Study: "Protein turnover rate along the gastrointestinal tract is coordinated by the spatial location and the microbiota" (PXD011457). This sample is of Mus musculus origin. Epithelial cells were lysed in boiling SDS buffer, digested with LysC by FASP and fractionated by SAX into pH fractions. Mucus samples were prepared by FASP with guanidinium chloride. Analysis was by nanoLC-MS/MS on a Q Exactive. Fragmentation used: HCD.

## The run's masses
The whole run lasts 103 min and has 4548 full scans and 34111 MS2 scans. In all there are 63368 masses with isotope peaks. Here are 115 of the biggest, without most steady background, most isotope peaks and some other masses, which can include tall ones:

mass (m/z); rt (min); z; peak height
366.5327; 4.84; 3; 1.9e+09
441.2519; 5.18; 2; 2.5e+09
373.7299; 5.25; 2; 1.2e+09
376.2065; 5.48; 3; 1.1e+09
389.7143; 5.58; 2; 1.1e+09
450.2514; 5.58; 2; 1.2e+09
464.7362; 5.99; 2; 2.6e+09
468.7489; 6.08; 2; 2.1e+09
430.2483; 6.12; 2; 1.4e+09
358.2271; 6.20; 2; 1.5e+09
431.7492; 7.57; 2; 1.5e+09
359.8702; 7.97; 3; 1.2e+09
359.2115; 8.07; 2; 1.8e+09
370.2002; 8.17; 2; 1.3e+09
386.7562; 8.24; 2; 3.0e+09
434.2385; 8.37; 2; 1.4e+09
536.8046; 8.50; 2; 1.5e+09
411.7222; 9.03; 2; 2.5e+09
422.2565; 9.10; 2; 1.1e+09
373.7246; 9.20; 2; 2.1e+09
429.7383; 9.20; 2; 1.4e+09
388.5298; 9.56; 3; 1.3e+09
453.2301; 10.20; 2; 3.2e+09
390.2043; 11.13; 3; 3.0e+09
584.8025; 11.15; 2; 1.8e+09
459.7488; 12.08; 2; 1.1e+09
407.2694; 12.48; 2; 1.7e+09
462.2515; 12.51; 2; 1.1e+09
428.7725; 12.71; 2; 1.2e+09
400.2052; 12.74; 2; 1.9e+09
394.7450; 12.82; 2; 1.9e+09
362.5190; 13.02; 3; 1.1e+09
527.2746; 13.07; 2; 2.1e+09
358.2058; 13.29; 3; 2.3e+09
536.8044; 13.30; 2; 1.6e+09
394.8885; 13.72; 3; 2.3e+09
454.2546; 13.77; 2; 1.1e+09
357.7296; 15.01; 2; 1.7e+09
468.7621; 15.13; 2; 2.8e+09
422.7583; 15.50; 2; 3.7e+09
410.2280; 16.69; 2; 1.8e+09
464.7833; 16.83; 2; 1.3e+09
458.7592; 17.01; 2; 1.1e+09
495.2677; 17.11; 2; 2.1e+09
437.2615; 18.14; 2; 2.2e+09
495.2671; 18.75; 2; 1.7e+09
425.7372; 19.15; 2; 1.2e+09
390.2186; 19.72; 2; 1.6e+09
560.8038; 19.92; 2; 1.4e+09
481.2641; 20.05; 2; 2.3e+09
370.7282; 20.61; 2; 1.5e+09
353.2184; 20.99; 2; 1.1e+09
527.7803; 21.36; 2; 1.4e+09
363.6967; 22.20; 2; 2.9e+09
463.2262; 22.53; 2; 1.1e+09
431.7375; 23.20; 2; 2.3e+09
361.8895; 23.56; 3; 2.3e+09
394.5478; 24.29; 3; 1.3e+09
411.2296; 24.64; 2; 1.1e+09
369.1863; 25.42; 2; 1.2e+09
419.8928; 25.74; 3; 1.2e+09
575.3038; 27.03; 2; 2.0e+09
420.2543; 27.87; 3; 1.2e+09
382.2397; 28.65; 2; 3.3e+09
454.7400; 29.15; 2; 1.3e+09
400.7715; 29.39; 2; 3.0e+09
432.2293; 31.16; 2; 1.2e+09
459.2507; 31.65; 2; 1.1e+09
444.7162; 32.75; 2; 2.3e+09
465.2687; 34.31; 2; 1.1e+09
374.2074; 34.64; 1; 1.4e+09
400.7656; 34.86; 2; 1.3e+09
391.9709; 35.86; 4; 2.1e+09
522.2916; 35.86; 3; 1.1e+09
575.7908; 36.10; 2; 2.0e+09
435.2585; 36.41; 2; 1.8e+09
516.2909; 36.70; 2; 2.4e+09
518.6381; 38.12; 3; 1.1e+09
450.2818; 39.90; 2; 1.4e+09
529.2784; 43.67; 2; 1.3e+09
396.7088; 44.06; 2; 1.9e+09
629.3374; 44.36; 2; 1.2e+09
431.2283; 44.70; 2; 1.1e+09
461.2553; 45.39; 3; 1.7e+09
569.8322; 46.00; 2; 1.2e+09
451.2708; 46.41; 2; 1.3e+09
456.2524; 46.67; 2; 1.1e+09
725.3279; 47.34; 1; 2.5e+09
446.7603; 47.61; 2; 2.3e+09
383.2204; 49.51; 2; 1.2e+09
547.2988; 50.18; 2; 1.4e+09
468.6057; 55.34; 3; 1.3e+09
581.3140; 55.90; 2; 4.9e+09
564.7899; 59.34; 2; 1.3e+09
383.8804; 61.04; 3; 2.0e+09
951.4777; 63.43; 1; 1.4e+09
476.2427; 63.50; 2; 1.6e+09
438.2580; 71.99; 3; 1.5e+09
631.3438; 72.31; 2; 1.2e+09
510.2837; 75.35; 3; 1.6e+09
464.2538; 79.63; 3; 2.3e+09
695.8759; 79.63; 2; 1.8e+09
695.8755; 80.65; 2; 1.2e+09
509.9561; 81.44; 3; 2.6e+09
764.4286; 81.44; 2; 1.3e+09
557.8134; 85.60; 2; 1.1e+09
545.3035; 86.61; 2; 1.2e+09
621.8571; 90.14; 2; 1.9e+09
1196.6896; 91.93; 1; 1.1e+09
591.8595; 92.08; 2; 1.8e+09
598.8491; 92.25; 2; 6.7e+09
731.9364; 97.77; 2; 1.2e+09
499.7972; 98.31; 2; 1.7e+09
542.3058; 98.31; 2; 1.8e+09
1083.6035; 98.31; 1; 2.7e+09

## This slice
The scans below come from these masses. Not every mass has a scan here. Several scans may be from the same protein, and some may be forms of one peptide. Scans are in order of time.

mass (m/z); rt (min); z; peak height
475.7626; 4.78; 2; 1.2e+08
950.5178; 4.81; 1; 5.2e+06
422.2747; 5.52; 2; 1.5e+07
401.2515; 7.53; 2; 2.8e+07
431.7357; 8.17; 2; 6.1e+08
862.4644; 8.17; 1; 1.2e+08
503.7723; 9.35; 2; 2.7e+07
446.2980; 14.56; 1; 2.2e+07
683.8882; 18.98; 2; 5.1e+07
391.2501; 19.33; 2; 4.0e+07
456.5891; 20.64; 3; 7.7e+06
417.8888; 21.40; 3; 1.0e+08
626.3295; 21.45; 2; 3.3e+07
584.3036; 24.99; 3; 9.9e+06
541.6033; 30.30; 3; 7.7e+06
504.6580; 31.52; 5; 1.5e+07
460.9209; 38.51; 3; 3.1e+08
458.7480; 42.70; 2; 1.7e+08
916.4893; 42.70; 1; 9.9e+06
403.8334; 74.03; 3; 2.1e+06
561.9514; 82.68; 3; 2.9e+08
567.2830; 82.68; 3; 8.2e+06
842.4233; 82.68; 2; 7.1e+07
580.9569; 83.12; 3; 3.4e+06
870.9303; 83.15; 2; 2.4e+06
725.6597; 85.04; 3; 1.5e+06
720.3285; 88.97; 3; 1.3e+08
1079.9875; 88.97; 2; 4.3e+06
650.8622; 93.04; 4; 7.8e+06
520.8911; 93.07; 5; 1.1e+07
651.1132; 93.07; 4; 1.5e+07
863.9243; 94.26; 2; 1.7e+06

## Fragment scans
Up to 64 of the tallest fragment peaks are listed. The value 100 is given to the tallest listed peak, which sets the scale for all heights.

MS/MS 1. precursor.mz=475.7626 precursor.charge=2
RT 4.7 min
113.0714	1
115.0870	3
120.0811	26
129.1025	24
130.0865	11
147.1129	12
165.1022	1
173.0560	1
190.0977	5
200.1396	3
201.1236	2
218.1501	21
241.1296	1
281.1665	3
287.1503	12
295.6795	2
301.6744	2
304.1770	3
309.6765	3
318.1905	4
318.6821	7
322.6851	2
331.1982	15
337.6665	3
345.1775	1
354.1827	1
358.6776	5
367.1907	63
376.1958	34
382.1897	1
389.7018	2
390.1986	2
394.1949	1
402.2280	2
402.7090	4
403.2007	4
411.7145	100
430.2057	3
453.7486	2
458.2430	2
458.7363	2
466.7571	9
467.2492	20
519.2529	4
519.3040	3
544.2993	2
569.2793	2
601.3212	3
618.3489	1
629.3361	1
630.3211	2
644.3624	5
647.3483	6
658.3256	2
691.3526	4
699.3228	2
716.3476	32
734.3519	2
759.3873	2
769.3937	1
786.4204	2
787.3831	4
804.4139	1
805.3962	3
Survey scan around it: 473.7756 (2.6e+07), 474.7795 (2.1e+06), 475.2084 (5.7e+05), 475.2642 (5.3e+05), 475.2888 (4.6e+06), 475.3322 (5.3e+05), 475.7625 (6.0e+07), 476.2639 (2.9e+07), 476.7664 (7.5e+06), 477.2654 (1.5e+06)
Matched peaks:
y1 +K: 147.1129
y2 +A: 218.1501
y4 +GD: 390.1986
y6 +TR: 647.3483
y7 2+ +R: 402.2280
b2 +FR: 304.1770
b4 2+ +TR: 281.1665
b5 +G: 618.3489
b5 2+: 309.6765
b6 2+ +D: 367.1907
b7 +A: 804.4139
b7 2+: 402.7090
y1-H2O: 129.1025
y1-NH3: 130.0865
y2-H2O: 200.1396
y2-NH3: 201.1236
y6-H2O: 629.3361
y6-NH3: 630.3211
y7-NH3: 786.4204
b2-NH3: 287.1503
b4-NH3: 544.2993
b5-NH3: 601.3212
b6-NH3: 716.3476
b6-NH3 2+: 358.6776
b7-NH3: 787.3831
b7-NH3 2+: 394.1949
precursor-H2O 2+: 466.7571
precursor-NH3 2+: 467.2492
int. GD: 173.0560
int. TRGD: 430.2057
Imm-F: 120.0811
Top candidate: FRTRGDAK (0.99)
Source protein: Pyruvate kinase PKLR (Pklr, P53657)

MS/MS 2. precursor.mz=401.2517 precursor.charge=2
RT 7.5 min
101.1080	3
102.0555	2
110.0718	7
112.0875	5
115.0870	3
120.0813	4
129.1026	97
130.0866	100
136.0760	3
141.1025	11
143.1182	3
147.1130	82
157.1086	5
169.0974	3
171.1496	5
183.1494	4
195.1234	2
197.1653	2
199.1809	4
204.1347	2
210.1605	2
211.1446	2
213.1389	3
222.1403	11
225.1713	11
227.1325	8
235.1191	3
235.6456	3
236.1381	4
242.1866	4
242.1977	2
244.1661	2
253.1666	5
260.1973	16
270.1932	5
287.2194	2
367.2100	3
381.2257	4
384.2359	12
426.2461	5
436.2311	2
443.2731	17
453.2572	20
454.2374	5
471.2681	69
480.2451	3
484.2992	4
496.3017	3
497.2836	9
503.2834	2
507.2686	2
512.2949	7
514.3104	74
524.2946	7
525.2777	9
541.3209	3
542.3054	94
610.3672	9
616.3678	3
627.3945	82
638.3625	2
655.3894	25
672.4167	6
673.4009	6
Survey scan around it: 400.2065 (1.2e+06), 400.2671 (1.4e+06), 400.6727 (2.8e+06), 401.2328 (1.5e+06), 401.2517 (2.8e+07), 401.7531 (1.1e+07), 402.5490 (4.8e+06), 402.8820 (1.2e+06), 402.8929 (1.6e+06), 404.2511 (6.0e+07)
Matched peaks:
y1 +K: 147.1130
y2 +L: 260.1973
b2 +RL: 270.1932
b3 +N: 384.2359
b4 +S: 471.2681
b4 2+: 236.1381
b5 +A: 542.3054
b6 +L: 655.3894
y1-H2O: 129.1026
y1-NH3: 130.0866
y2-H2O: 242.1866
b2-NH3: 253.1666
b3-NH3: 367.2100
b4-H2O: 453.2572
b4-NH3: 454.2374
b4-H2O 2+: 227.1325
b5-H2O: 524.2946
b5-NH3: 525.2777
b6-NH3: 638.3625
a2: 242.1977
a4: 443.2731
a5: 514.3104
a6: 627.3945
Imm-K: 101.1080
Imm-R-NH3: 112.0875
Top candidate: RLNSALK (0.99)
Source protein: Large ribosomal subunit protein mL62 (Mrpl58, Q8R035)

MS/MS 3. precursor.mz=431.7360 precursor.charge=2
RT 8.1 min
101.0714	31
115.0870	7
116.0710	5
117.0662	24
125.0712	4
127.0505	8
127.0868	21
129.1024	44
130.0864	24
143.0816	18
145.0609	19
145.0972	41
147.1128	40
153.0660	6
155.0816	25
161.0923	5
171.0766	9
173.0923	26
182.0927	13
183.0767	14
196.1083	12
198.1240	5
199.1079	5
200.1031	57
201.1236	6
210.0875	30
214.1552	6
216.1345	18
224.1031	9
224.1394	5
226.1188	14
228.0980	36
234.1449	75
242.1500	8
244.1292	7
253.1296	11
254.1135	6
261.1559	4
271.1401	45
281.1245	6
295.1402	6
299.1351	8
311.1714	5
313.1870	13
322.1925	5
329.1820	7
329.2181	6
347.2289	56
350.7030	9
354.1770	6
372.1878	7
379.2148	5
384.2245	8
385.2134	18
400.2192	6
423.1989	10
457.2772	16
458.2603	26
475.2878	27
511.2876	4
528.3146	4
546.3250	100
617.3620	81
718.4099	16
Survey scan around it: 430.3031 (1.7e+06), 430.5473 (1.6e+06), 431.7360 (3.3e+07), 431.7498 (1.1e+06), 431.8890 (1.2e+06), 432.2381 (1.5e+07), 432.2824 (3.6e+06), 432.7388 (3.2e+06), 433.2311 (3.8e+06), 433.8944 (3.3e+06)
Matched peaks:
y1 +K: 147.1128
y2 +S: 234.1449
y3 +L: 347.2289
y4 +Q: 475.2878
y5 +A: 546.3250
y6 +A: 617.3620
y7 +T: 718.4099
b2 +GS: 145.0609
y1-H2O: 129.1024
y1-NH3: 130.0864
y2-H2O: 216.1345
y3-H2O: 329.2181
y4-H2O: 457.2772
y4-NH3: 458.2603
y5-H2O: 528.3146
y7-H2O 2+: 350.7030
b2-H2O: 127.0505
b3-H2O: 228.0980
b4-H2O: 299.1351
a2: 117.0662
int. AA-CO: 115.0870
int. AA: 143.0816
int. TA-CO: 145.0972
int. TA-H2O: 155.0816
int. TA: 173.0923
int. AQ: 200.1031
int. LS: 201.1236
int. QL-CO: 214.1552
int. TAA-H2O: 226.1188
int. QL: 242.1500
int. TAA: 244.1292
int. AAQ: 271.1401
int. QLS-H2O: 311.1714
int. AQL: 313.1870
int. QLS: 329.1820
int. TAAQ: 372.1878
int. AAQL: 384.2245
int. AQLS: 400.2192
Imm-Q: 101.0714
Top candidate: GSTAAQLSK (0.99)
Source protein: Leukocyte elastase inhibitor A (Serpinb1a, Q9D154) (or a close relative)

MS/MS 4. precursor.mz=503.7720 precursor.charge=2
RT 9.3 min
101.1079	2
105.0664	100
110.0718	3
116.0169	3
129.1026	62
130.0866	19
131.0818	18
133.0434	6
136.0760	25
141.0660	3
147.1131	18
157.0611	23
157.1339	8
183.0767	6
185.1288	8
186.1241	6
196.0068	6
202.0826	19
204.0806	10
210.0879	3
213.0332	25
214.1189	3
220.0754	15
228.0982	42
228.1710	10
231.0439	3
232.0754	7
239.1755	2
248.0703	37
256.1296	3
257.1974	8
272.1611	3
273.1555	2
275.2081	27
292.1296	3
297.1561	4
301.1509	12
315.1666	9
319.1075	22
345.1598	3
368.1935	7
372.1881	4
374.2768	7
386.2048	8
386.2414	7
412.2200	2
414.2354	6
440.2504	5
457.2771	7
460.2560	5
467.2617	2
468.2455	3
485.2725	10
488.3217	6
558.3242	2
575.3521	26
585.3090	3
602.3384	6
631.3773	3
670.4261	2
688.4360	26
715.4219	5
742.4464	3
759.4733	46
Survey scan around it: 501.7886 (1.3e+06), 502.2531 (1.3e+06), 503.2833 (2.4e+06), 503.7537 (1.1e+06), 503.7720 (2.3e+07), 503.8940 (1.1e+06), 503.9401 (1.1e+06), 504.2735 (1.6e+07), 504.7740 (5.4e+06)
Matched peaks:
y1 +K: 147.1131
y2 +K: 275.2081
y3 +V: 374.2768
y4 +N: 488.3217
y5 +S: 575.3521
y6 +L: 688.4360
y7 +A: 759.4733
y8 2+ +C[Carbamidomethyl]: 460.2560
b2 +SC[Carbamidomethyl]: 248.0703
b3 +A: 319.1075
y1-H2O: 129.1026
y1-NH3: 130.0866
y2-H2O: 257.1974
y5-NH3: 558.3242
y6-H2O: 670.4261
y7-NH3: 742.4464
a2: 220.0754
int. ALS: 272.1611
int. LSN-H2O: 297.1561
int. SNV: 301.1509
int. LSN: 315.1666
int. C[Carbamidomethyl]AL: 345.1598
int. ALSN: 386.2048
int. LSNV: 414.2354
Imm-K: 101.1079
Imm-C(cam): 133.0434
Top candidate: SC[Carbamidomethyl]ALSNVKK (0.99)
Source protein: Cytosolic 10-formyltetrahydrofolate dehydrogenase (Aldh1l1, Q8R0Y6)

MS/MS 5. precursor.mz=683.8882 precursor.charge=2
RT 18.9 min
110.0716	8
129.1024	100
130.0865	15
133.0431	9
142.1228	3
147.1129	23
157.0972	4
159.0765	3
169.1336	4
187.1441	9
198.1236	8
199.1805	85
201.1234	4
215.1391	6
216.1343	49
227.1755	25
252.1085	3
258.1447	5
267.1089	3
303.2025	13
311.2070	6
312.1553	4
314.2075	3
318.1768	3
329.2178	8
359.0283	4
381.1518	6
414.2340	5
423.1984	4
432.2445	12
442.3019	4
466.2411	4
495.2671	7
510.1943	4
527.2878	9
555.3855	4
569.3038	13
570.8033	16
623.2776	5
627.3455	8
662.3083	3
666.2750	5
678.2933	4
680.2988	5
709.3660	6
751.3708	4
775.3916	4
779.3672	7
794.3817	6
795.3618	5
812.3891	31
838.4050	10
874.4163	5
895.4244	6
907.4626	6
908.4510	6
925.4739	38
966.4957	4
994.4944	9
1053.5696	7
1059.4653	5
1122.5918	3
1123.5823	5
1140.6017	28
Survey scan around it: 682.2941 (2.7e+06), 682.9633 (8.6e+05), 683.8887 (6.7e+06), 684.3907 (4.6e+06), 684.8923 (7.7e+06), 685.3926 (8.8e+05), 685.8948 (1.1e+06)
Matched peaks:
y1 +K: 147.1129
y3 +GV: 303.2025
y4 +E: 432.2445
y5 +H: 569.3038
y7 +EN: 812.3891
y8 +I: 925.4739
y9 +K: 1053.5696
y9 2+: 527.2878
y10 +S: 1140.6017
y10 2+: 570.8033
y11 2+ +I: 627.3455
b2 +II: 227.1755
b3 +S: 314.2075
b4 +K: 442.3019
b5 +I: 555.3855
y1-H2O: 129.1024
y1-NH3: 130.0865
y4-H2O: 414.2340
y7-H2O: 794.3817
y7-NH3: 795.3618
y8-H2O: 907.4626
y8-NH3: 908.4510
y10-H2O: 1122.5918
y10-NH3: 1123.5823
a2: 199.1805
int. GV: 157.0972
int. SK-H2O: 198.1236
int. IS: 201.1234
int. SK: 216.1343
int. NH: 252.1085
int. HE: 267.1089
int. ISK-H2O: 311.2070
int. ISK: 329.2178
int. ENH: 381.1518
int. HEGV: 423.1984
int. ENHE: 510.1943
Imm-H: 110.0716
Top candidate: IISKIENHEGVK (0.99)
Source protein: Pyruvate kinase PKLR (Pklr, P53657)

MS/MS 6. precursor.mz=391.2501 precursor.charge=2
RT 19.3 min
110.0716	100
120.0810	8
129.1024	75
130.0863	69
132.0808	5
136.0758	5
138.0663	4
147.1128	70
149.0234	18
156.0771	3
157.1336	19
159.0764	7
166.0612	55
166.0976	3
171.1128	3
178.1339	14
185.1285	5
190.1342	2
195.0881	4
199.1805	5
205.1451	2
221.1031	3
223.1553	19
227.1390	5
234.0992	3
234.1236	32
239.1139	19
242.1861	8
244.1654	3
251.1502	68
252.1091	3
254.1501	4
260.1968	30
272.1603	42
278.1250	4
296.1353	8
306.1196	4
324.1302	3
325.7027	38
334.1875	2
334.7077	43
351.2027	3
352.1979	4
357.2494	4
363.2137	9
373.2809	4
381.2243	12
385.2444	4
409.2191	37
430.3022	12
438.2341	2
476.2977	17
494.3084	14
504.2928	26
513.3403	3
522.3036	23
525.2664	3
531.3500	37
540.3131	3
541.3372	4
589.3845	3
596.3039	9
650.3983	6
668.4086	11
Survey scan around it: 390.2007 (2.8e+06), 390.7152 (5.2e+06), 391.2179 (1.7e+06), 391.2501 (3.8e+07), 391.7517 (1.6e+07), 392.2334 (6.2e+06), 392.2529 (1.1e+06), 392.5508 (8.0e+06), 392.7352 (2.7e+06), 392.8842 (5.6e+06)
Matched peaks:
y1 +K: 147.1128
y2 +L: 260.1968
y3 +L: 373.2809
y4 +G: 430.3022
y5 +T: 531.3500
y6 +H: 668.4086
y6 2+: 334.7077
b2 +IH: 251.1502
b3 +T: 352.1979
b4 +G: 409.2191
b5 +L: 522.3036
y1-H2O: 129.1024
y1-NH3: 130.0863
y2-H2O: 242.1861
y5-H2O: 513.3403
y6-H2O: 650.3983
y6-H2O 2+: 325.7027
b3-H2O: 334.1875
b5-H2O: 504.2928
a2: 223.1553
a4: 381.2243
a5: 494.3084
int. TG: 159.0764
int. GL: 171.1128
int. HT-H2O: 221.1031
int. HT: 239.1139
int. TGL-H2O: 254.1501
int. TGL: 272.1603
int. HTG-H2O: 278.1250
int. HTG: 296.1353
int. TGLL: 385.2444
Imm-H: 110.0716
Top candidate: IHTGLLK (0.99)
Source protein: Pyridoxal-dependent decarboxylase domain-containing protein 1 (Pdxdc1, Q99K01)

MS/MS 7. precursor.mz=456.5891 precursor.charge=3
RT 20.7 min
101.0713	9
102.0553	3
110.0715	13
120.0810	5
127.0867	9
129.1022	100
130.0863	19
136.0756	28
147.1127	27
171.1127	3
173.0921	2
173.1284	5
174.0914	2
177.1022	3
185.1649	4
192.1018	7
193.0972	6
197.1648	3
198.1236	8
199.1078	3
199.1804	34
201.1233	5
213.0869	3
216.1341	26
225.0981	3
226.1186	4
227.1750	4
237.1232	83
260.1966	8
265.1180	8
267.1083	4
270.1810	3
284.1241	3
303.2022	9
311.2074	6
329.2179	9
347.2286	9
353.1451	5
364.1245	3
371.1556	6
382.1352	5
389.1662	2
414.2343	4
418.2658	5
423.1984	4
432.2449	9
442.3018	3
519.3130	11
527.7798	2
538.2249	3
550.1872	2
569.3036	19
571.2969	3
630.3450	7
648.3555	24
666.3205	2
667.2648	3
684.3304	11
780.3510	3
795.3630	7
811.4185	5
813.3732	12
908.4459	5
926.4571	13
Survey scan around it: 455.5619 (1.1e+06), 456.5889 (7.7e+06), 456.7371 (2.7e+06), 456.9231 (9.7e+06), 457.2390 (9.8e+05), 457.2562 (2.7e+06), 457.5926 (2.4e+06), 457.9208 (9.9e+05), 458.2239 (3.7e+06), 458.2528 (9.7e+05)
Compared with scan 5, the neutral mass is about 0.98 Da heavier. The peaks in common include scan 5's b2, b4, y1, y3, y4 and y5. Shifted by that mass, divided by the ion's charge: scan 5's y7 to 813.3732, y8 to 926.4571, y9 2+ to 527.7798, y10 2+ to 571.2969.
Matched peaks:
y1 +K: 147.1127
y3 +GV: 303.2022
y4 +E: 432.2449
y5 +H: 569.3036
y6 +N[Deamidated]: 684.3304
y7 +E: 813.3732
y8 +I: 926.4571
y9 2+ +K: 527.7798
y10 2+ +S: 571.2969
b2 +II: 227.1750
b4 +SK: 442.3018
y1-H2O: 129.1022
y1-NH3: 130.0863
y4-H2O: 414.2343
y6-H2O: 666.3205
y7-H2O: 795.3630
y8-H2O: 908.4459
a2: 199.1804
int. ISK-H2O: 311.2074
int. ISK: 329.2179
int. EN[Deamidated]H-H2O: 364.1245
int. EN[Deamidated]H: 382.1352
int. HEGV: 423.1984
Imm-E: 102.0553
Imm-H: 110.0715
Top candidate: IISKIEN[Deamidated]HEGVK (0.99)
Source protein: Pyruvate kinase PKLR (Pklr, P53657)

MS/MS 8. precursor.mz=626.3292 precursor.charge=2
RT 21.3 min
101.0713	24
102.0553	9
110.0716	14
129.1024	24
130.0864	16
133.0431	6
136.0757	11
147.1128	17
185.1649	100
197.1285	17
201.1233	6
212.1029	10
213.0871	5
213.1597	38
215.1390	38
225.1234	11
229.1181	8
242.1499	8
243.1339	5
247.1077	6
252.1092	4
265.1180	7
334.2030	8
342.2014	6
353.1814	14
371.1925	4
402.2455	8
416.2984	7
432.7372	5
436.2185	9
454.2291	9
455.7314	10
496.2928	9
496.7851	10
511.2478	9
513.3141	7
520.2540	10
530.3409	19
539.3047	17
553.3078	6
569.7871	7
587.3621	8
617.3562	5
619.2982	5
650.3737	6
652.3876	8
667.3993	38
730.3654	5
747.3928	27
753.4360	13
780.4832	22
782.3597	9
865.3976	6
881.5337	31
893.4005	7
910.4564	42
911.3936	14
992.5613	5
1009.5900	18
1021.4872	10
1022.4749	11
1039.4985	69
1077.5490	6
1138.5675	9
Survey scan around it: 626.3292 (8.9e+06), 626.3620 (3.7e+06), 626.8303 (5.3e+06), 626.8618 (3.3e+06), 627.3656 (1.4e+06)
Matched peaks:
y1 +K: 147.1128
y5: 587.3621
y6 +C[Carbamidomethyl]: 747.3928
y7 +Y: 910.4564
y7 2+: 455.7314
y8 +E: 1039.4985
y8 2+: 520.2540
y9 +V: 1138.5675
y9 2+: 569.7871
b2 +LV: 213.1597
b3 +E: 342.2014
y1-H2O: 129.1024
y1-NH3: 130.0864
y6-NH3: 730.3654
y8-H2O: 1021.4872
y8-NH3: 1022.4749
y8-H2O 2+: 511.2478
a2: 185.1649
int. VE-CO: 201.1233
int. VE: 229.1181
Imm-Q: 101.0713
Imm-E: 102.0553
Imm-C(cam): 133.0431
Imm-Y: 136.0757
Top candidate: LVEYC[Carbamidomethyl]QRGVK (0.99)
Source protein: Cytosolic 10-formyltetrahydrofolate dehydrogenase (Aldh1l1, Q8R0Y6)

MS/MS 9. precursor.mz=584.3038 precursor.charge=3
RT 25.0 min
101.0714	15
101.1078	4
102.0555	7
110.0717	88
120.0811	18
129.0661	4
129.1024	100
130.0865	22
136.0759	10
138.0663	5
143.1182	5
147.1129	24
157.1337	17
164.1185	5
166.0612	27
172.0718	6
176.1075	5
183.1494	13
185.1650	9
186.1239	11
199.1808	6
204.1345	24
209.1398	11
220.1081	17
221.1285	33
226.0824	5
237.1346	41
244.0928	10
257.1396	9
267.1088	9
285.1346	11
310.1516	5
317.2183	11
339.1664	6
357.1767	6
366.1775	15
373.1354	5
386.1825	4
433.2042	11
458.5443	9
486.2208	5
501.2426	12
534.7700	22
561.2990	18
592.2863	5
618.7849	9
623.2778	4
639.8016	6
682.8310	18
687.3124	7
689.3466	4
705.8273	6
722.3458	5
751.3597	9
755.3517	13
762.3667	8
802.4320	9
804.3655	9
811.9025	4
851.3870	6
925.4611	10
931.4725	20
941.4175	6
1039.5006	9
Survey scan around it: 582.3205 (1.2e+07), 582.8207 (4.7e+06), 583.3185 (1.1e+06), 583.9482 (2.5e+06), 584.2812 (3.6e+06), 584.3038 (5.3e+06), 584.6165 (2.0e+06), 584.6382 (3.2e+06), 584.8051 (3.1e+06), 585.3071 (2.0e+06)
Matched peaks:
y1 +K: 147.1129
y4 +RC[Carbamidomethyl]E: 592.2863
y5 +Y: 755.3517
y7 +GL: 925.4611
y8 +N: 1039.5006
y11 2+ +DQQ: 705.8273
y12 2+ +I: 762.3667
y13 2+ +V: 811.9025
y1-H2O: 129.1024
y1-NH3: 130.0865
y10-NH3 2+: 639.8016
a1: 101.1078
Imm-Q: 101.0714
Imm-E: 102.0555
Imm-Y: 136.0759
Top candidate: KVIDQQNGLYRC[Carbamidomethyl]EK (0.90)
Source protein: Replication protein A 70 kDa DNA-binding subunit (Rpa1, Q8VEE4)

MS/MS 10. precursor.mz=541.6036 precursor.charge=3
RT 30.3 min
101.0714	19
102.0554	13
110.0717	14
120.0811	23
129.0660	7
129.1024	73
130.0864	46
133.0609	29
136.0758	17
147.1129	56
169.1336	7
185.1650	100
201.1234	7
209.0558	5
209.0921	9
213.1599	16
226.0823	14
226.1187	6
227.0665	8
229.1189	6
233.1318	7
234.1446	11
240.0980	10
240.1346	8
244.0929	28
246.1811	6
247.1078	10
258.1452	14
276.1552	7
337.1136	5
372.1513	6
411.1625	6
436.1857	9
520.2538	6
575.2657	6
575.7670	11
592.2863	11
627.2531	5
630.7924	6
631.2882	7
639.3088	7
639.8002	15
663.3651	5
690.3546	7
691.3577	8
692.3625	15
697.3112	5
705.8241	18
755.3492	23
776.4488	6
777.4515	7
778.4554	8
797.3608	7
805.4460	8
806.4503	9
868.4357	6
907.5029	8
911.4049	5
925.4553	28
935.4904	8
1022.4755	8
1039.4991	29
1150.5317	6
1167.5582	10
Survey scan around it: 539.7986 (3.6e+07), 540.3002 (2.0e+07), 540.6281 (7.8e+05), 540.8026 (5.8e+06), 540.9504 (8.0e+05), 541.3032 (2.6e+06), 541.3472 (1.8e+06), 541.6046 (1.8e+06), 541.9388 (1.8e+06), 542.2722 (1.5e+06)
Compared with scan 9, this peptide measures about 128.10 Da lighter. Shared peaks include that scan's y1, y4, y5, y7, y8 and y11 2+.
Matched peaks:
y1 +K: 147.1129
y2 +E: 276.1552
y3 +C[Carbamidomethyl]: 436.1857
y4 +R: 592.2863
y5 +Y: 755.3492
y7 +GL: 925.4553
y8 +N: 1039.4991
y8 2+: 520.2538
y9 +Q: 1167.5582
y11 2+ +DQ: 705.8241
b2 +VI: 213.1599
y1-H2O: 129.1024
y1-NH3: 130.0864
y2-H2O: 258.1452
y4-NH3: 575.2657
y8-NH3: 1022.4755
y9-NH3: 1150.5317
y9-NH3 2+: 575.7670
y10-H2O 2+: 639.3088
y10-NH3 2+: 639.8002
y11-NH3 2+: 697.3112
a2: 185.1650
int. ID-CO: 201.1234
int. ID: 229.1189
int. DQ: 244.0929
int. DQQ: 372.1513
Imm-Q: 101.0714
Imm-E: 102.0554
Imm-Y: 136.0758
Top candidate: VIDQQNGLYRC[Carbamidomethyl]EK (0.99)
Source protein: Replication protein A 70 kDa DNA-binding subunit (Rpa1, Q8VEE4)

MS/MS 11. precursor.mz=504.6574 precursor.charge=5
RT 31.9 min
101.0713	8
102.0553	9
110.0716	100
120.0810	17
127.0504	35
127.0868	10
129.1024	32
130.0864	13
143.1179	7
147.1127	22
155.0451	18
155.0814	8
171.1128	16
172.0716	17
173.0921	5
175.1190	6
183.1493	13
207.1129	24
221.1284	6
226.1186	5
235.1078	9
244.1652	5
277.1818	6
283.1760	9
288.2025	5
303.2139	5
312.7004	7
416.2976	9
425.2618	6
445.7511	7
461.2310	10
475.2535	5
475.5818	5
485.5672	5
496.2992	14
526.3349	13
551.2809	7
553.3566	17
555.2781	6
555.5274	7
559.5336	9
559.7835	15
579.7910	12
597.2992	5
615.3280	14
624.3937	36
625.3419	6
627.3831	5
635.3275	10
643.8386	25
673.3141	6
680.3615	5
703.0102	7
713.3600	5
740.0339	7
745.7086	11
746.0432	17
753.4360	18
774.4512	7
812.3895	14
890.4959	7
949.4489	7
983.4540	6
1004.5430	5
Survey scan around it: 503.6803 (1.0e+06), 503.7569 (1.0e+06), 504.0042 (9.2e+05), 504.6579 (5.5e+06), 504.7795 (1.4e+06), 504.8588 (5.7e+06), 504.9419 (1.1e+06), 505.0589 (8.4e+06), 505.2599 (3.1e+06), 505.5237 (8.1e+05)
Matched peaks:
y1 +K: 147.1127
y2 +R: 303.2139
y3 +L: 416.2976
y4 +H: 553.3566
y4 2+: 277.1818
y5 +A: 624.3937
y5 2+: 312.7004
y6 +E: 753.4360
y7 +H: 890.4959
y7 2+: 445.7511
y8 +N: 1004.5430
y10 2+ +PQ: 615.3280
y11 2+ +G: 643.8386
y18 3+: 713.3600
y19 3+ +P: 745.7086
b2 +IG: 171.1128
y1-H2O: 129.1024
y1-NH3: 130.0864
y11-NH3 2+: 635.3275
a2: 143.1179
int. GP-CO: 127.0868
int. GP: 155.0814
int. GN: 172.0716
int. PQ: 226.1186
int. PLDRD: 597.2992
Imm-Q: 101.0713
Imm-E: 102.0553
Imm-H: 110.0716
y19 3+ isotope: 746.0432
Top candidate: IGNPLDRDTNHGPQNHEAHLRK (0.99)
Source protein: Cytosolic 10-formyltetrahydrofolate dehydrogenase (Aldh1l1, Q8R0Y6)

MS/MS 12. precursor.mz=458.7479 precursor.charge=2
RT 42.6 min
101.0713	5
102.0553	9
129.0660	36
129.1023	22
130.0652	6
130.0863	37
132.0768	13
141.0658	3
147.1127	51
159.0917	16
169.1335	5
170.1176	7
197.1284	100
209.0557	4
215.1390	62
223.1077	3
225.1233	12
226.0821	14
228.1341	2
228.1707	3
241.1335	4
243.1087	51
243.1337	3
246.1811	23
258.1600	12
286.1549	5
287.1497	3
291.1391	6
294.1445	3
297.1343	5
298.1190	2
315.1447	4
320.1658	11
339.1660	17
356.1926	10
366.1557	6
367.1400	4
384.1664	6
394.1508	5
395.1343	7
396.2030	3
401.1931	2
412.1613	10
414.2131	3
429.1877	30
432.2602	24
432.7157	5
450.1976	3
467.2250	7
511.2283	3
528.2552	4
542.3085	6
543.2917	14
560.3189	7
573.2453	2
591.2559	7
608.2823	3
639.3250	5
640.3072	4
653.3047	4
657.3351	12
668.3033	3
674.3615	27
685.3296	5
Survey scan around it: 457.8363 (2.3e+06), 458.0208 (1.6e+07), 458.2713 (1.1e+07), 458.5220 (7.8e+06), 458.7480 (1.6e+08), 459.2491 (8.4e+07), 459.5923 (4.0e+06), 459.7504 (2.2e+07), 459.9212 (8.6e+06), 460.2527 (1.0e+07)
Matched peaks:
y1 +K: 147.1127
y2 +V: 246.1811
y3 +W: 432.2602
y4 +Q: 560.3189
y5 +N: 674.3615
b2 +EI: 243.1337
y1-H2O: 129.1023
y1-NH3: 130.0863
y2-H2O: 228.1707
y4-H2O: 542.3085
y4-NH3: 543.2917
y5-NH3: 657.3351
b2-H2O: 225.1233
b3-H2O: 339.1660
b4-H2O: 467.2250
b5-H2O: 653.3047
a1: 102.0553
a2: 215.1390
int. IN: 228.1341
int. NQ: 243.1087
int. WV-CO: 258.1600
int. WV: 286.1549
int. QW-CO: 287.1497
int. QW: 315.1447
int. INQ: 356.1926
int. QWV: 414.2131
int. NQW: 429.1877
int. NQWV: 528.2552
Imm-Q: 101.0713
Imm-W: 159.0917
Top candidate: EINQWVK (0.99)
Source protein: Leukocyte elastase inhibitor A (Serpinb1a, Q9D154) (or a close relative)

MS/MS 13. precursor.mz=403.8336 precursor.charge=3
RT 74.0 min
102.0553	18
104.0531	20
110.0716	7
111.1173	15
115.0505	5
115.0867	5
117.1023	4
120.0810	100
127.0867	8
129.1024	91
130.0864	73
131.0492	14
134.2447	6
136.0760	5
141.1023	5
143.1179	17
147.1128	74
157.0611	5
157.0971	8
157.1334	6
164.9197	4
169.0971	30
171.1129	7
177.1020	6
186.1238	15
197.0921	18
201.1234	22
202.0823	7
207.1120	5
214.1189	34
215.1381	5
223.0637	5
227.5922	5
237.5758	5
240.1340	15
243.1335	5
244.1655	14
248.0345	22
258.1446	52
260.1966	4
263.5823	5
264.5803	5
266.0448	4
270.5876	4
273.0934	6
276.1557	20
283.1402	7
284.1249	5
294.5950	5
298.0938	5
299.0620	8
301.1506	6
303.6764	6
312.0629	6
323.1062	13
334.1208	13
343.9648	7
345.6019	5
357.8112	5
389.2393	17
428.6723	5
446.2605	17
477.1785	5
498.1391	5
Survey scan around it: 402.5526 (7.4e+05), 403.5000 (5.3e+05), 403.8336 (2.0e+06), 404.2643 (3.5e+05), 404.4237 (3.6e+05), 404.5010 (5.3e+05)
Matched peaks: -
Top candidate: unknown

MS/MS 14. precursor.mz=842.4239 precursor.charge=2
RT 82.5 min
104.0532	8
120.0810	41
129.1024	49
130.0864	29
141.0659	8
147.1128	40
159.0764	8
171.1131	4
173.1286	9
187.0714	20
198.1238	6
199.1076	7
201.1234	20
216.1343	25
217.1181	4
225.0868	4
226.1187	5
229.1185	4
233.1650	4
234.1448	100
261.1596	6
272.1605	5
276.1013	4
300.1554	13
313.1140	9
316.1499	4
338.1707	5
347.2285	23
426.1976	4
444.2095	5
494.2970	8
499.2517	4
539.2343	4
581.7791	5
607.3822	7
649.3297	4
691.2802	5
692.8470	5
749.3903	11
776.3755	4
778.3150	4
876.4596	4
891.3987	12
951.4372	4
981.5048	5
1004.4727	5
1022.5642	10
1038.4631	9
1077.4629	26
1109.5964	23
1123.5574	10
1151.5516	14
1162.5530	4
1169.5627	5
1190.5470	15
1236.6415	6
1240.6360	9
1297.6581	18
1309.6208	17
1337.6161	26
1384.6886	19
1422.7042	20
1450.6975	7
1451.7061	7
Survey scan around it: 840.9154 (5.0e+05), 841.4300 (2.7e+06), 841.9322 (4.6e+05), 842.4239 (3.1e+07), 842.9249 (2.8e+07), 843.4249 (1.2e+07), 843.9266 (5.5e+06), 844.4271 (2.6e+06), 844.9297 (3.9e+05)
Matched peaks:
y1 +K: 147.1128
y2 +S: 234.1448
y3 +I: 347.2285
y4 +F: 494.2970
y5 +L: 607.3822
y9: 1022.5642
y10 +S: 1109.5964
y11 +M: 1240.6360
y12 +G: 1297.6581
y12 2+: 649.3297
y13 +S: 1384.6886
y13 2+: 692.8470
y14 2+ +L: 749.3903
b2 +AD: 187.0714
b3 +L: 300.1554
b5 +SG: 444.2095
b11: 1077.4629
b11 2+: 539.2343
b12 +L: 1190.5470
b13 +F: 1337.6161
b14 +I: 1450.6975
y1-H2O: 129.1024
y1-NH3: 130.0864
y2-H2O: 216.1343
y2-NH3: 217.1181
b5-H2O: 426.1976
a2: 159.0764
a3: 272.1605
a12: 1162.5530
a13: 1309.6208
a14: 1422.7042
int. LS-CO: 173.1286
int. LS: 201.1234
int. DL: 229.1185
int. LF-CO: 233.1650
int. LF: 261.1596
int. SGM: 276.1013
int. DLS: 316.1499
Imm-M: 104.0532
Imm-F: 120.0810
b14 isotope: 1451.7061
Top candidate: ADLSGMSGSRDLFISK (0.99)
Source protein: Leukocyte elastase inhibitor A (Serpinb1a, Q9D154) (or a close relative)

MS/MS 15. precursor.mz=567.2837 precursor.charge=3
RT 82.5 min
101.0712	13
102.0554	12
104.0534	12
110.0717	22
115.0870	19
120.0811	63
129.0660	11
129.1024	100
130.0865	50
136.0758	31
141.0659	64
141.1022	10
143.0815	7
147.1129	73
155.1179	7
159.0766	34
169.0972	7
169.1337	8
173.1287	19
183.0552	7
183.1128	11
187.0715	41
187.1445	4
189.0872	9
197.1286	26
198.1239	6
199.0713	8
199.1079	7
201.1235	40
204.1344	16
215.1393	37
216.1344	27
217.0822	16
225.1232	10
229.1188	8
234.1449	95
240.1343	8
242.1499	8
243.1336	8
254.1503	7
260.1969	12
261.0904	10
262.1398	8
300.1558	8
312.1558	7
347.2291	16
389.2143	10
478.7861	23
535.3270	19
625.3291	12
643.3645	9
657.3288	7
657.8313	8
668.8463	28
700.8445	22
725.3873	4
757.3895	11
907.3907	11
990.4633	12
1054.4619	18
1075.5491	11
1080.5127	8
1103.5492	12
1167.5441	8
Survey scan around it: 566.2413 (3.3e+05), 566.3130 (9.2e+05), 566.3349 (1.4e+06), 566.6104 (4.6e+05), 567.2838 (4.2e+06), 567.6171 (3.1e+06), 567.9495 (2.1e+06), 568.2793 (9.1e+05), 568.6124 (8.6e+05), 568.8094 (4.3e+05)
Relative to scan 14, the neutral mass is about 16.00 Da heavier. Recurring here: scan 14's b2, b3, y1, y2 and y3. Moved by the same mass, divided by the ion's charge: that scan's y12 2+ to 657.3288, y13 2+ to 700.8445, y14 2+ to 757.3895.
Matched peaks:
y1 +K: 147.1129
y2 +S: 234.1449
y3 +I: 347.2291
y12 2+: 657.3288
y13 2+ +S: 700.8445
y14 2+ +L: 757.3895
b2 +AD: 187.0715
b3 +L: 300.1558
y1-H2O: 129.1024
y1-NH3: 130.0865
y2-H2O: 216.1344
y12-CH4SO 2+: 625.3291
y13-CH4SO 2+: 668.8463
y14-CH4SO 2+: 725.3873
a2: 159.0766
Imm-M: 104.0534
Imm-F: 120.0811
y12 2+ isotope: 657.8313
Top candidate: ADLSGM[Oxidation]SGSRDLFISK (0.90)
Source protein: Leukocyte elastase inhibitor A (Serpinb1a, Q9D154) (or a close relative)

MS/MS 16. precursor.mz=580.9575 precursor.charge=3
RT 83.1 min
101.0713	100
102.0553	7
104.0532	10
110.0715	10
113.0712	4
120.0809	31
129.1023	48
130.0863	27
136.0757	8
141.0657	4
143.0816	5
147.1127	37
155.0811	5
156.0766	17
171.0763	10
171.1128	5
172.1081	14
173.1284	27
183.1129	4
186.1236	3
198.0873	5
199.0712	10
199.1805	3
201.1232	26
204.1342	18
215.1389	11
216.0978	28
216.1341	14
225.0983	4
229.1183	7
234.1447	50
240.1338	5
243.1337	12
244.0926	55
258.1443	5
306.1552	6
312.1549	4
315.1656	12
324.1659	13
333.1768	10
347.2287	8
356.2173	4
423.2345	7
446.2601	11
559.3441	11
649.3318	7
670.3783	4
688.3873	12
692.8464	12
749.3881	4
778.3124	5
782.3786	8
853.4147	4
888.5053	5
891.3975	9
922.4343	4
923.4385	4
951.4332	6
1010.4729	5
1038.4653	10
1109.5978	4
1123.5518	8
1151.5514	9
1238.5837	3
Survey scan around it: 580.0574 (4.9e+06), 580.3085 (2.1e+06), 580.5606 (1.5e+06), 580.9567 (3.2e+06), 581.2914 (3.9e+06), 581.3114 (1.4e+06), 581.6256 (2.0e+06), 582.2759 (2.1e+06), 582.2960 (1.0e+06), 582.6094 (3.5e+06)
Matched peaks:
y1 +K: 147.1127
y2 +S: 234.1447
y3 +I: 347.2287
y10: 1109.5978
y12 2+ +GM: 649.3318
y13 2+ +S: 692.8464
y14 2+ +L: 749.3881
b2 +[Carbamidomethyl]-AD: 244.0926
y1-H2O: 129.1023
y1-NH3: 130.0863
y2-H2O: 216.1341
a1: 101.0713
a2: 216.0978
int. LS-CO: 173.1284
int. LS-H2O: 183.1129
int. LS: 201.1232
int. DL: 229.1183
int. LSG-H2O: 240.1338
int. LSG: 258.1443
Imm-M: 104.0532
Imm-F: 120.0809
Top candidate: [Carbamidomethyl]-ADLSGMSGSRDLFISK (0.35)
Source protein: Leukocyte elastase inhibitor A (Serpinb1a, Q9D154) (or a close relative), if the peptide is right

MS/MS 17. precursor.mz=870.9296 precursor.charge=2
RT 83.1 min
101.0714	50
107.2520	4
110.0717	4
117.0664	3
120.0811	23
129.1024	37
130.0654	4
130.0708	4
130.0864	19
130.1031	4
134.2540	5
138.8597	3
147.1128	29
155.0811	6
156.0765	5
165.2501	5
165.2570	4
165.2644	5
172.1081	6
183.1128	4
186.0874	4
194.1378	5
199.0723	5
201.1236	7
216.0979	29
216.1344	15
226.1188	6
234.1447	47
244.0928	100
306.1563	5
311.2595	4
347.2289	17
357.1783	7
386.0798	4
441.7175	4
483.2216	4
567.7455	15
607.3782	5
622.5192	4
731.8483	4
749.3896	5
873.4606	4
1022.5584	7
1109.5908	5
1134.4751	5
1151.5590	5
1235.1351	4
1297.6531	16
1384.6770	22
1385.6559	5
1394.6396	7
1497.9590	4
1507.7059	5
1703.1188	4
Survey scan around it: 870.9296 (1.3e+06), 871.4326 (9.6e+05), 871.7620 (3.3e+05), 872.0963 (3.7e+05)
Relative to scan 14, this peptide measures about 57.01 Da heavier. Shared peaks include that scan's y2, y3, y5, y9, y10, y12, y13 and y14 2+. Moved by the same mass, divided by the ion's charge: scan 14's b11 to 1134.4751, b11 2+ to 567.7455, b13 to 1394.6396, b14 to 1507.7059.
Matched peaks:
y1 +K: 147.1128
y2 +S: 234.1447
y3 +I: 347.2289
y5 +LF: 607.3782
y9: 1022.5584
y10 +S: 1109.5908
y12 +GM: 1297.6531
y13 +S: 1384.6770
y14 2+ +L: 749.3896
b2 +[Carbamidomethyl]-AD: 244.0928
b3 +L: 357.1783
b11: 1134.4751
b11 2+: 567.7455
b13 +LF: 1394.6396
b14 +I: 1507.7059
y1-H2O: 129.1024
y1-NH3: 130.0864
y2-H2O: 216.1344
b5-H2O: 483.2216
a1: 101.0714
a2: 216.0979
int. LS-H2O: 183.1128
int. LS: 201.1236
Imm-F: 120.0811
Top candidate: [Carbamidomethyl]-ADLSGMSGSRDLFISK (0.70)
Source protein: Leukocyte elastase inhibitor A (Serpinb1a, Q9D154) (or a close relative), if the peptide is right

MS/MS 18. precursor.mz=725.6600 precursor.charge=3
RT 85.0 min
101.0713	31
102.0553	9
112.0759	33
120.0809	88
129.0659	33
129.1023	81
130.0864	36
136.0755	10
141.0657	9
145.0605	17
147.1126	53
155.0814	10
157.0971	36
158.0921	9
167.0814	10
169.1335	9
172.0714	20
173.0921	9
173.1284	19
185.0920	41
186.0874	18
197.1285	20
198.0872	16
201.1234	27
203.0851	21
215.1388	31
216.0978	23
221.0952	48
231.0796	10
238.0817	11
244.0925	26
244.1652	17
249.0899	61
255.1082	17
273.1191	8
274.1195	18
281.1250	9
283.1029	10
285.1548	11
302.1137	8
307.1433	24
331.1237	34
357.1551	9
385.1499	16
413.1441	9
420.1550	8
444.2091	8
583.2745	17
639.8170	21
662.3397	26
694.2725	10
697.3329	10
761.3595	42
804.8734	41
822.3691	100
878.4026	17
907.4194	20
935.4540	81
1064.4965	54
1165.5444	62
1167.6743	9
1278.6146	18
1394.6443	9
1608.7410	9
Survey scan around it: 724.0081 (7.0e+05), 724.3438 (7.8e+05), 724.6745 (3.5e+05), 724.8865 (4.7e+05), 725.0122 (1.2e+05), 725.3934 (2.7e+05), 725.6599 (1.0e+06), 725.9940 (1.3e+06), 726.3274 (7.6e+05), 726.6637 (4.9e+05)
Matched peaks:
y1 +K: 147.1126
y2 +C[Carbamidomethyl]: 307.1433
y5 +QRA: 662.3397
y6 +C[Carbamidomethyl]: 822.3691
y7 +I: 935.4540
y8 +E: 1064.4965
y9 +T: 1165.5444
y9 2+: 583.2745
y10 2+ +L: 639.8170
y11 2+ +D: 697.3329
y13 2+ +GA: 761.3595
y14 +S: 1608.7410
y14 2+: 804.8734
y15 2+ +F: 878.4026
b2 +M[Oxidation]T: 249.0899
b4 +NG: 420.1550
y1-H2O: 129.1023
y1-NH3: 130.0864
b2-CH4SO: 185.0920
b2-H2O: 231.0796
a2: 221.0952
int. GA: 129.0659
int. SG: 145.0605
int. NG: 172.0714
int. LT-H2O: 197.1285
int. TN-H2O: 198.0872
int. LT: 215.1388
int. TN: 216.0978
int. GAD: 244.0925
int. TNG-H2O: 255.1082
int. TNG: 273.1191
int. IC[Carbamidomethyl]: 274.1195
int. SGAD: 331.1237
Imm-Q: 101.0713
Imm-E: 102.0553
Imm-F: 120.0809
Top candidate: M[Oxidation]TNGFSGADLTEIC[Carbamidomethyl]QRAC[Carbamidomethyl]K (0.99)
Source protein: Transitional endoplasmic reticulum ATPase (Vcp, Q01853)

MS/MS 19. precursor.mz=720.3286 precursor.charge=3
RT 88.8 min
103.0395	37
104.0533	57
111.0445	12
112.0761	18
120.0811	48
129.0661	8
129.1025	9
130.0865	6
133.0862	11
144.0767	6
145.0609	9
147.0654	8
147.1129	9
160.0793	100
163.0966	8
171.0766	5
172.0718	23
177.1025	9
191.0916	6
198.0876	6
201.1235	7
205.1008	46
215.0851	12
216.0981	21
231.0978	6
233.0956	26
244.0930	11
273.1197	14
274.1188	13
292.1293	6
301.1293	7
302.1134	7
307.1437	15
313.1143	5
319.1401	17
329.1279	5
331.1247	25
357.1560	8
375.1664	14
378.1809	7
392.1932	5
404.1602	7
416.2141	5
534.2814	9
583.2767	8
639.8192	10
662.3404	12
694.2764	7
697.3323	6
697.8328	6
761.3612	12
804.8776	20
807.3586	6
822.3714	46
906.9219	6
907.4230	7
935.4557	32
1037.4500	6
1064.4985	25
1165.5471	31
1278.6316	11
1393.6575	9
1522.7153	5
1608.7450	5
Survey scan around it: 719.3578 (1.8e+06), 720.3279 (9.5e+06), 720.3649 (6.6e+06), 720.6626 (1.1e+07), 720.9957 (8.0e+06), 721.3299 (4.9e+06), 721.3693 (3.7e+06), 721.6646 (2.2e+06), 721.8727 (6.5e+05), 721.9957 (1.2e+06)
Against scan 18, the neutral mass is about 15.99 Da lighter. The peaks in common include scan 18's y8, y9, y9 2+, y10 2+, y11 2+, y13 2+, y14 and y14 2+. Moved by the same mass: scan 18's b2 to 233.0956, b4 to 404.1602.
Matched peaks:
y1 +K: 147.1129
y2 +C[Carbamidomethyl]: 307.1437
y3 +A: 378.1809
y4 +R: 534.2814
y5 +Q: 662.3404
y6 +C[Carbamidomethyl]: 822.3714
y7 +I: 935.4557
y8 +E: 1064.4985
y9 +T: 1165.5471
y9 2+: 583.2767
y10 +L: 1278.6316
y10 2+: 639.8192
y11 +D: 1393.6575
y11 2+: 697.3323
y13 2+ +GA: 761.3612
y14 +S: 1608.7450
y14 2+: 804.8776
y16 2+ +GF: 906.9219
b2 +MT: 233.0956
b4 +NG: 404.1602
y1-H2O: 129.1025
y1-NH3: 130.0865
b2-H2O: 215.0851
b3-H2O: 329.1279
a2: 205.1008
a3: 319.1401
int. GA: 129.0661
int. NG-CO: 144.0767
int. SG: 145.0609
int. NG: 172.0718
int. TN-H2O: 198.0876
int. TN: 216.0981
int. TE: 231.0978
int. GAD: 244.0930
int. TNG: 273.1197
int. GFS-H2O: 274.1188
int. GFS: 292.1293
int. SGAD: 331.1247
Imm-M: 104.0533
Imm-F: 120.0811
y11 2+ isotope: 697.8328
y16 2+ isotope: 907.4230
Top candidate: MTNGFSGADLTEIC[Carbamidomethyl]QRAC[Carbamidomethyl]K (0.99)
Source protein: Transitional endoplasmic reticulum ATPase (Vcp, Q01853)

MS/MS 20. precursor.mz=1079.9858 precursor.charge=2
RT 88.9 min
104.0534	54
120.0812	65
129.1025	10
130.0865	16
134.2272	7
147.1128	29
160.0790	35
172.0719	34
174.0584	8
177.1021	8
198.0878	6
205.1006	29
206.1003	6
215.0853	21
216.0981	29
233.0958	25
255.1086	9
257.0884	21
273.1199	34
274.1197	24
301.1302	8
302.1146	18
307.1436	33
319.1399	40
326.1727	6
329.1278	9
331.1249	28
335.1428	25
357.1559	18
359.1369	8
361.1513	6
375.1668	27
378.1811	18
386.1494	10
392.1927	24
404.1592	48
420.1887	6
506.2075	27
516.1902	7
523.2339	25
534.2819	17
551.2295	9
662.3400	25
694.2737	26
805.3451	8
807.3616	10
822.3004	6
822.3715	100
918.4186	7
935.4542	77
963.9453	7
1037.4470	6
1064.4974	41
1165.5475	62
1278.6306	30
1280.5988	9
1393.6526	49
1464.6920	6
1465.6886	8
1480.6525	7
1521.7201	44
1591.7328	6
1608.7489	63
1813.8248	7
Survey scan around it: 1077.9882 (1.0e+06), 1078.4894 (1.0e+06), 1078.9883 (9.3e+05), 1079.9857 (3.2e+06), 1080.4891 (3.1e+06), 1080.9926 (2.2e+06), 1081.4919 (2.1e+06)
Same neutral mass as scan 19, in a different charge state and at about the same time. Shared peaks include that scan's y5, y6, y7, y8, y9, y10, y11 and y14.
Matched peaks:
y1 +K: 147.1128
y2 +C[Carbamidomethyl]: 307.1436
y3 +A: 378.1811
y4 +R: 534.2819
y5 +Q: 662.3400
y6 +C[Carbamidomethyl]: 822.3715
y7 +I: 935.4542
y8 +E: 1064.4974
y9 +T: 1165.5475
y10 +L: 1278.6306
y11 +D: 1393.6526
y12 +A: 1464.6920
y13 +G: 1521.7201
y14 +S: 1608.7489
y17 2+ +NGF: 963.9453
b2 +MT: 233.0958
b4 +NG: 404.1592
b5 +F: 551.2295
y1-H2O: 129.1025
y1-NH3: 130.0865
y3-NH3: 361.1513
y6-NH3: 805.3451
y14-NH3: 1591.7328
b2-H2O: 215.0853
b3-H2O: 329.1278
b4-H2O: 386.1494
a2: 205.1006
a3: 319.1399
a5: 523.2339
int. NG: 172.0719
int. TN-H2O: 198.0878
int. TN: 216.0981
int. TNG-H2O: 255.1086
int. TNG: 273.1199
int. IC[Carbamidomethyl]: 274.1197
int. SGAD: 331.1249
int. TNGF: 420.1887
Imm-M: 104.0534
Imm-F: 120.0812
y12 isotope: 1465.6886
Top candidate: MTNGFSGADLTEIC[Carbamidomethyl]QRAC[Carbamidomethyl]K (0.99)
Source protein: Transitional endoplasmic reticulum ATPase (Vcp, Q01853)

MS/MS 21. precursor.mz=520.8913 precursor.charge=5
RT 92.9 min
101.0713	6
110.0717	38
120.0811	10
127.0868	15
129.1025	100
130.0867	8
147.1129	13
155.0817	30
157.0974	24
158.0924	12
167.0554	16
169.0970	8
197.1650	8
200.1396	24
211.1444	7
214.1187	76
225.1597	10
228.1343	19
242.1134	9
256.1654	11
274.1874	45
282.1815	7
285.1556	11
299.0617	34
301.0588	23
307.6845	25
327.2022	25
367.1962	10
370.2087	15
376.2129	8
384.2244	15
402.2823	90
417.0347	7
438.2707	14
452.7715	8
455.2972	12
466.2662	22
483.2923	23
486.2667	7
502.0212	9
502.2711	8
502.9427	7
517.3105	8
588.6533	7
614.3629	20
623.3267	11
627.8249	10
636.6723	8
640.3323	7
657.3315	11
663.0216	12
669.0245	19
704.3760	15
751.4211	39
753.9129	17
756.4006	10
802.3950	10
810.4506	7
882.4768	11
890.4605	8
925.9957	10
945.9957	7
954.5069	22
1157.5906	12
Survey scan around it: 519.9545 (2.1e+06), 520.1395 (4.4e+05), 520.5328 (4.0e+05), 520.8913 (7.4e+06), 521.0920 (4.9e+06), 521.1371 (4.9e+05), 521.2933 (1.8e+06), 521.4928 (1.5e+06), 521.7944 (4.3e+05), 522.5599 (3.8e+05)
Matched peaks:
y1 +K: 147.1129
y3 +VR: 402.2823
y4 +D: 517.3105
y5 +P: 614.3629
y5 2+: 307.6845
y6 +H: 751.4211
y6 2+: 376.2129
y12 2+: 704.3760
y13 2+ +V: 753.9129
y13 3+: 502.9427
y14 2+ +L: 810.4506
y16 2+ +GS: 882.4768
y16 3+: 588.6533
y17 2+ +S: 925.9957
y18 2+ +G: 954.5069
y18 3+: 636.6723
y19 3+ +P: 669.0245
b2 +GV: 157.0974
b3 +V: 256.1654
b4 +N: 370.2087
b5 +I: 483.2923
y1-NH3: 130.0867
y18-NH3 2+: 945.9957
b5-NH3: 466.2662
a2: 129.1025
a5: 455.2972
int. PG-CO: 127.0868
int. PG: 155.0817
int. NI-CO: 200.1396
int. LP: 211.1444
int. VN: 214.1187
int. NI: 228.1343
int. PGS: 242.1134
int. VGQ: 285.1556
int. VNI: 327.2022
int. NILP: 438.2707
Imm-Q: 101.0713
Imm-H: 110.0717
Top candidate: GVVNILPGSGSLVGQRLSDHPDVRK (0.99)
Source protein: Cytosolic 10-formyltetrahydrofolate dehydrogenase (Aldh1l1, Q8R0Y6)

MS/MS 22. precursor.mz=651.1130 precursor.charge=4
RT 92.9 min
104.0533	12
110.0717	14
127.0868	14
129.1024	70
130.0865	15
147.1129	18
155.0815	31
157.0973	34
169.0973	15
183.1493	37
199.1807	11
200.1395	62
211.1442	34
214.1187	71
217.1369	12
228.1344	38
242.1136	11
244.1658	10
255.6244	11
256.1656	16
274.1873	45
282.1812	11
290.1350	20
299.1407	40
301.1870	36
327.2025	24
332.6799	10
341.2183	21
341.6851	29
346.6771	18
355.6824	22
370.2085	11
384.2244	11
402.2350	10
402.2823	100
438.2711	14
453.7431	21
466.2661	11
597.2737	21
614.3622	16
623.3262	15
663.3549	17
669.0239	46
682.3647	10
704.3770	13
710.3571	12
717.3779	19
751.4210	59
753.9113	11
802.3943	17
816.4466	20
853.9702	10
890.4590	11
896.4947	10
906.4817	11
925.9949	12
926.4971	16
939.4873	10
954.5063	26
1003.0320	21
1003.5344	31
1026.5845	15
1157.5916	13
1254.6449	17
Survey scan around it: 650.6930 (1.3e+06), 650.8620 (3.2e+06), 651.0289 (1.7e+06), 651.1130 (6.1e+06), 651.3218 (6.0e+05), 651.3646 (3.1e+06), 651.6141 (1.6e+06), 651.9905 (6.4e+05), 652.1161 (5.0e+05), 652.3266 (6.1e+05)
Matched peaks:
y1 +K: 147.1129
y3 +VR: 402.2823
y5 +PD: 614.3622
y6 +H: 751.4210
y12 2+: 704.3770
y13 2+ +V: 753.9113
y15 2+ +SL: 853.9702
y17 2+ +SG: 925.9949
y18 2+ +G: 954.5063
y19 2+ +P: 1003.0320
y19 3+: 669.0239
b2 +GV: 157.0973
b3 +V: 256.1656
b4 +N: 370.2085
y1-NH3: 130.0865
b5-NH3: 466.2661
a2: 129.1024
int. PGS: 242.1136
int. VNI: 327.2025
int. NIL: 341.2183
int. NILP: 438.2711
Imm-H: 110.0717
y17 2+ isotope: 926.4971
y19 2+ isotope: 1003.5344
Top candidate: GVVNILPGSGSLVGQRLSDHPDVRK at M+1 (0.99)
Source protein: Cytosolic 10-formyltetrahydrofolate dehydrogenase (Aldh1l1, Q8R0Y6)

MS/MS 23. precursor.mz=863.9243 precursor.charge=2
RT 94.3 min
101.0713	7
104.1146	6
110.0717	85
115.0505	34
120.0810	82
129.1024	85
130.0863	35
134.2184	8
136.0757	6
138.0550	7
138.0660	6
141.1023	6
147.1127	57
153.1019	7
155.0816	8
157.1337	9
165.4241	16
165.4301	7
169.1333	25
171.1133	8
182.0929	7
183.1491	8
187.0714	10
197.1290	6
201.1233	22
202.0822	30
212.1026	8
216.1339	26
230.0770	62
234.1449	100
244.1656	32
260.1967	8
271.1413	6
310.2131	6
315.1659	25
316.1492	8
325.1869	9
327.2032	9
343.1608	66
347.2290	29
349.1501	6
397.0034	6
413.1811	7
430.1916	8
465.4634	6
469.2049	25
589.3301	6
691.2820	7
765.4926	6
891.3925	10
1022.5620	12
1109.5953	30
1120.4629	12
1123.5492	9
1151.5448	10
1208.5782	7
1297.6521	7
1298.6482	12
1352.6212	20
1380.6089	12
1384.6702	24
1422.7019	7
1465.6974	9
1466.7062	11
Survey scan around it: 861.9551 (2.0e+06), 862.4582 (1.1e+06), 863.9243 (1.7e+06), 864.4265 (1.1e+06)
Compared with scan 14, the neutral mass is about 43.00 Da heavier. Shared peaks include scan 14's y1, y2, y3, y9, y10 and y12. Shifted by that mass: scan 14's b2 to 230.0770, b3 to 343.1608, b11 to 1120.4629, b13 to 1380.6089.
Matched peaks:
y1 +K: 147.1127
y2 +S: 234.1449
y3 +I: 347.2290
y9: 1022.5620
y10 +S: 1109.5953
y12 +GM: 1297.6521
b1 +[Carbamyl]-A: 115.0505
b2 +D: 230.0770
b3 +L: 343.1608
b4 +S: 430.1916
b11: 1120.4629
b13 +LF: 1380.6089
y1-H2O: 129.1024
y1-NH3: 130.0863
y2-H2O: 216.1339
b5-H2O: 469.2049
a2: 202.0822
a3: 315.1659
a13: 1352.6212
int. LS: 201.1233
int. DLS: 316.1492
Imm-F: 120.0810
Top candidate: [Carbamyl]-ADLSGMSGSRDLFISK (0.90)
Source protein: Leukocyte elastase inhibitor A (Serpinb1a, Q9D154) (or a close relative)

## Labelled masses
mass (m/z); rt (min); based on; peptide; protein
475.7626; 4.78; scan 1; FRTRGDAK; Pklr
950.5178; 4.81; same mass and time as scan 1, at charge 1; FRTRGDAK; Pklr
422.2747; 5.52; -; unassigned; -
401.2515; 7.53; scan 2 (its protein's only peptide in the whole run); RLNSALK; Mrpl58 (rests on one peptide)
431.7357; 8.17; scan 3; GSTAAQLSK; Serpinb1a (or a close relative)
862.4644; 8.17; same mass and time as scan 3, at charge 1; GSTAAQLSK; Serpinb1a (or a close relative)
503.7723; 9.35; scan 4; SC[Carbamidomethyl]ALSNVKK; Aldh1l1
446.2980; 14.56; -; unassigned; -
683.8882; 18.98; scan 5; IISKIENHEGVK; Pklr
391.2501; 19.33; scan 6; IHTGLLK; Pdxdc1
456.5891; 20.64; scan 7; IISKIEN[Deamidated]HEGVK; Pklr
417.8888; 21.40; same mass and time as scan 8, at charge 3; LVEYC[Carbamidomethyl]QRGVK; Aldh1l1
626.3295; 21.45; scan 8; LVEYC[Carbamidomethyl]QRGVK; Aldh1l1
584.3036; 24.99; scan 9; KVIDQQNGLYRC[Carbamidomethyl]EK; Rpa1
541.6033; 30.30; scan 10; VIDQQNGLYRC[Carbamidomethyl]EK; Rpa1
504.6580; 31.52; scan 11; IGNPLDRDTNHGPQNHEAHLRK; Aldh1l1
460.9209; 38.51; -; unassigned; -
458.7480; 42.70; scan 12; EINQWVK; Serpinb1a (or a close relative)
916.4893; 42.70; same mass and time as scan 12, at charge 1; EINQWVK; Serpinb1a (or a close relative)
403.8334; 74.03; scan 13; unassigned; -
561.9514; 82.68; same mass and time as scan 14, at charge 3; ADLSGMSGSRDLFISK; Serpinb1a (or a close relative)
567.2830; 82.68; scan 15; ADLSGM[Oxidation]SGSRDLFISK; Serpinb1a (or a close relative)
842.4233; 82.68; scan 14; ADLSGMSGSRDLFISK; Serpinb1a (or a close relative)
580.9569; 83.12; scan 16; [Carbamidomethyl]-ADLSGMSGSRDLFISK (only a guess); Serpinb1a (or a close relative), if the peptide is right
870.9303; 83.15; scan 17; [Carbamidomethyl]-ADLSGMSGSRDLFISK (uncertain); Serpinb1a (or a close relative), if the peptide is right
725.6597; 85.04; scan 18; M[Oxidation]TNGFSGADLTEIC[Carbamidomethyl]QRAC[Carbamidomethyl]K; Vcp
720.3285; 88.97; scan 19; MTNGFSGADLTEIC[Carbamidomethyl]QRAC[Carbamidomethyl]K; Vcp
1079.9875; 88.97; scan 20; MTNGFSGADLTEIC[Carbamidomethyl]QRAC[Carbamidomethyl]K; Vcp
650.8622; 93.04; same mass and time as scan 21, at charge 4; GVVNILPGSGSLVGQRLSDHPDVRK; Aldh1l1
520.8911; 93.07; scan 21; GVVNILPGSGSLVGQRLSDHPDVRK; Aldh1l1
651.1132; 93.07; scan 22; GVVNILPGSGSLVGQRLSDHPDVRK at M+1; Aldh1l1
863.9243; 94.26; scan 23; [Carbamyl]-ADLSGMSGSRDLFISK; Serpinb1a (or a close relative)

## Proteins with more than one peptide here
- Scans 1, 5 and 7: 2 peptides of Pyruvate kinase PKLR (Pklr, P53657). These scans cover residues 191-198 and 310-321 of its 574 residues.
- Scans 3, 12, 14, 15 and 23: 3 peptides of Leukocyte elastase inhibitor A (Serpinb1a, Q9D154). These scans cover residues 48-56, 131-137 and 302-317 of its 379 residues. Each could also come from a close relative. Scans 16 and 17 may belong here too.
- Scans 4, 8, 11, 21 and 22: 4 peptides of Cytosolic 10-formyltetrahydrofolate dehydrogenase (Aldh1l1, Q8R0Y6). These scans cover residues 621-645, 661-669 and 736-767 of its 902 residues.
- Scans 9 and 10: 2 peptides of Replication protein A 70 kDa DNA-binding subunit (Rpa1, Q8VEE4). These scans cover residues 498-511 of its 623 residues.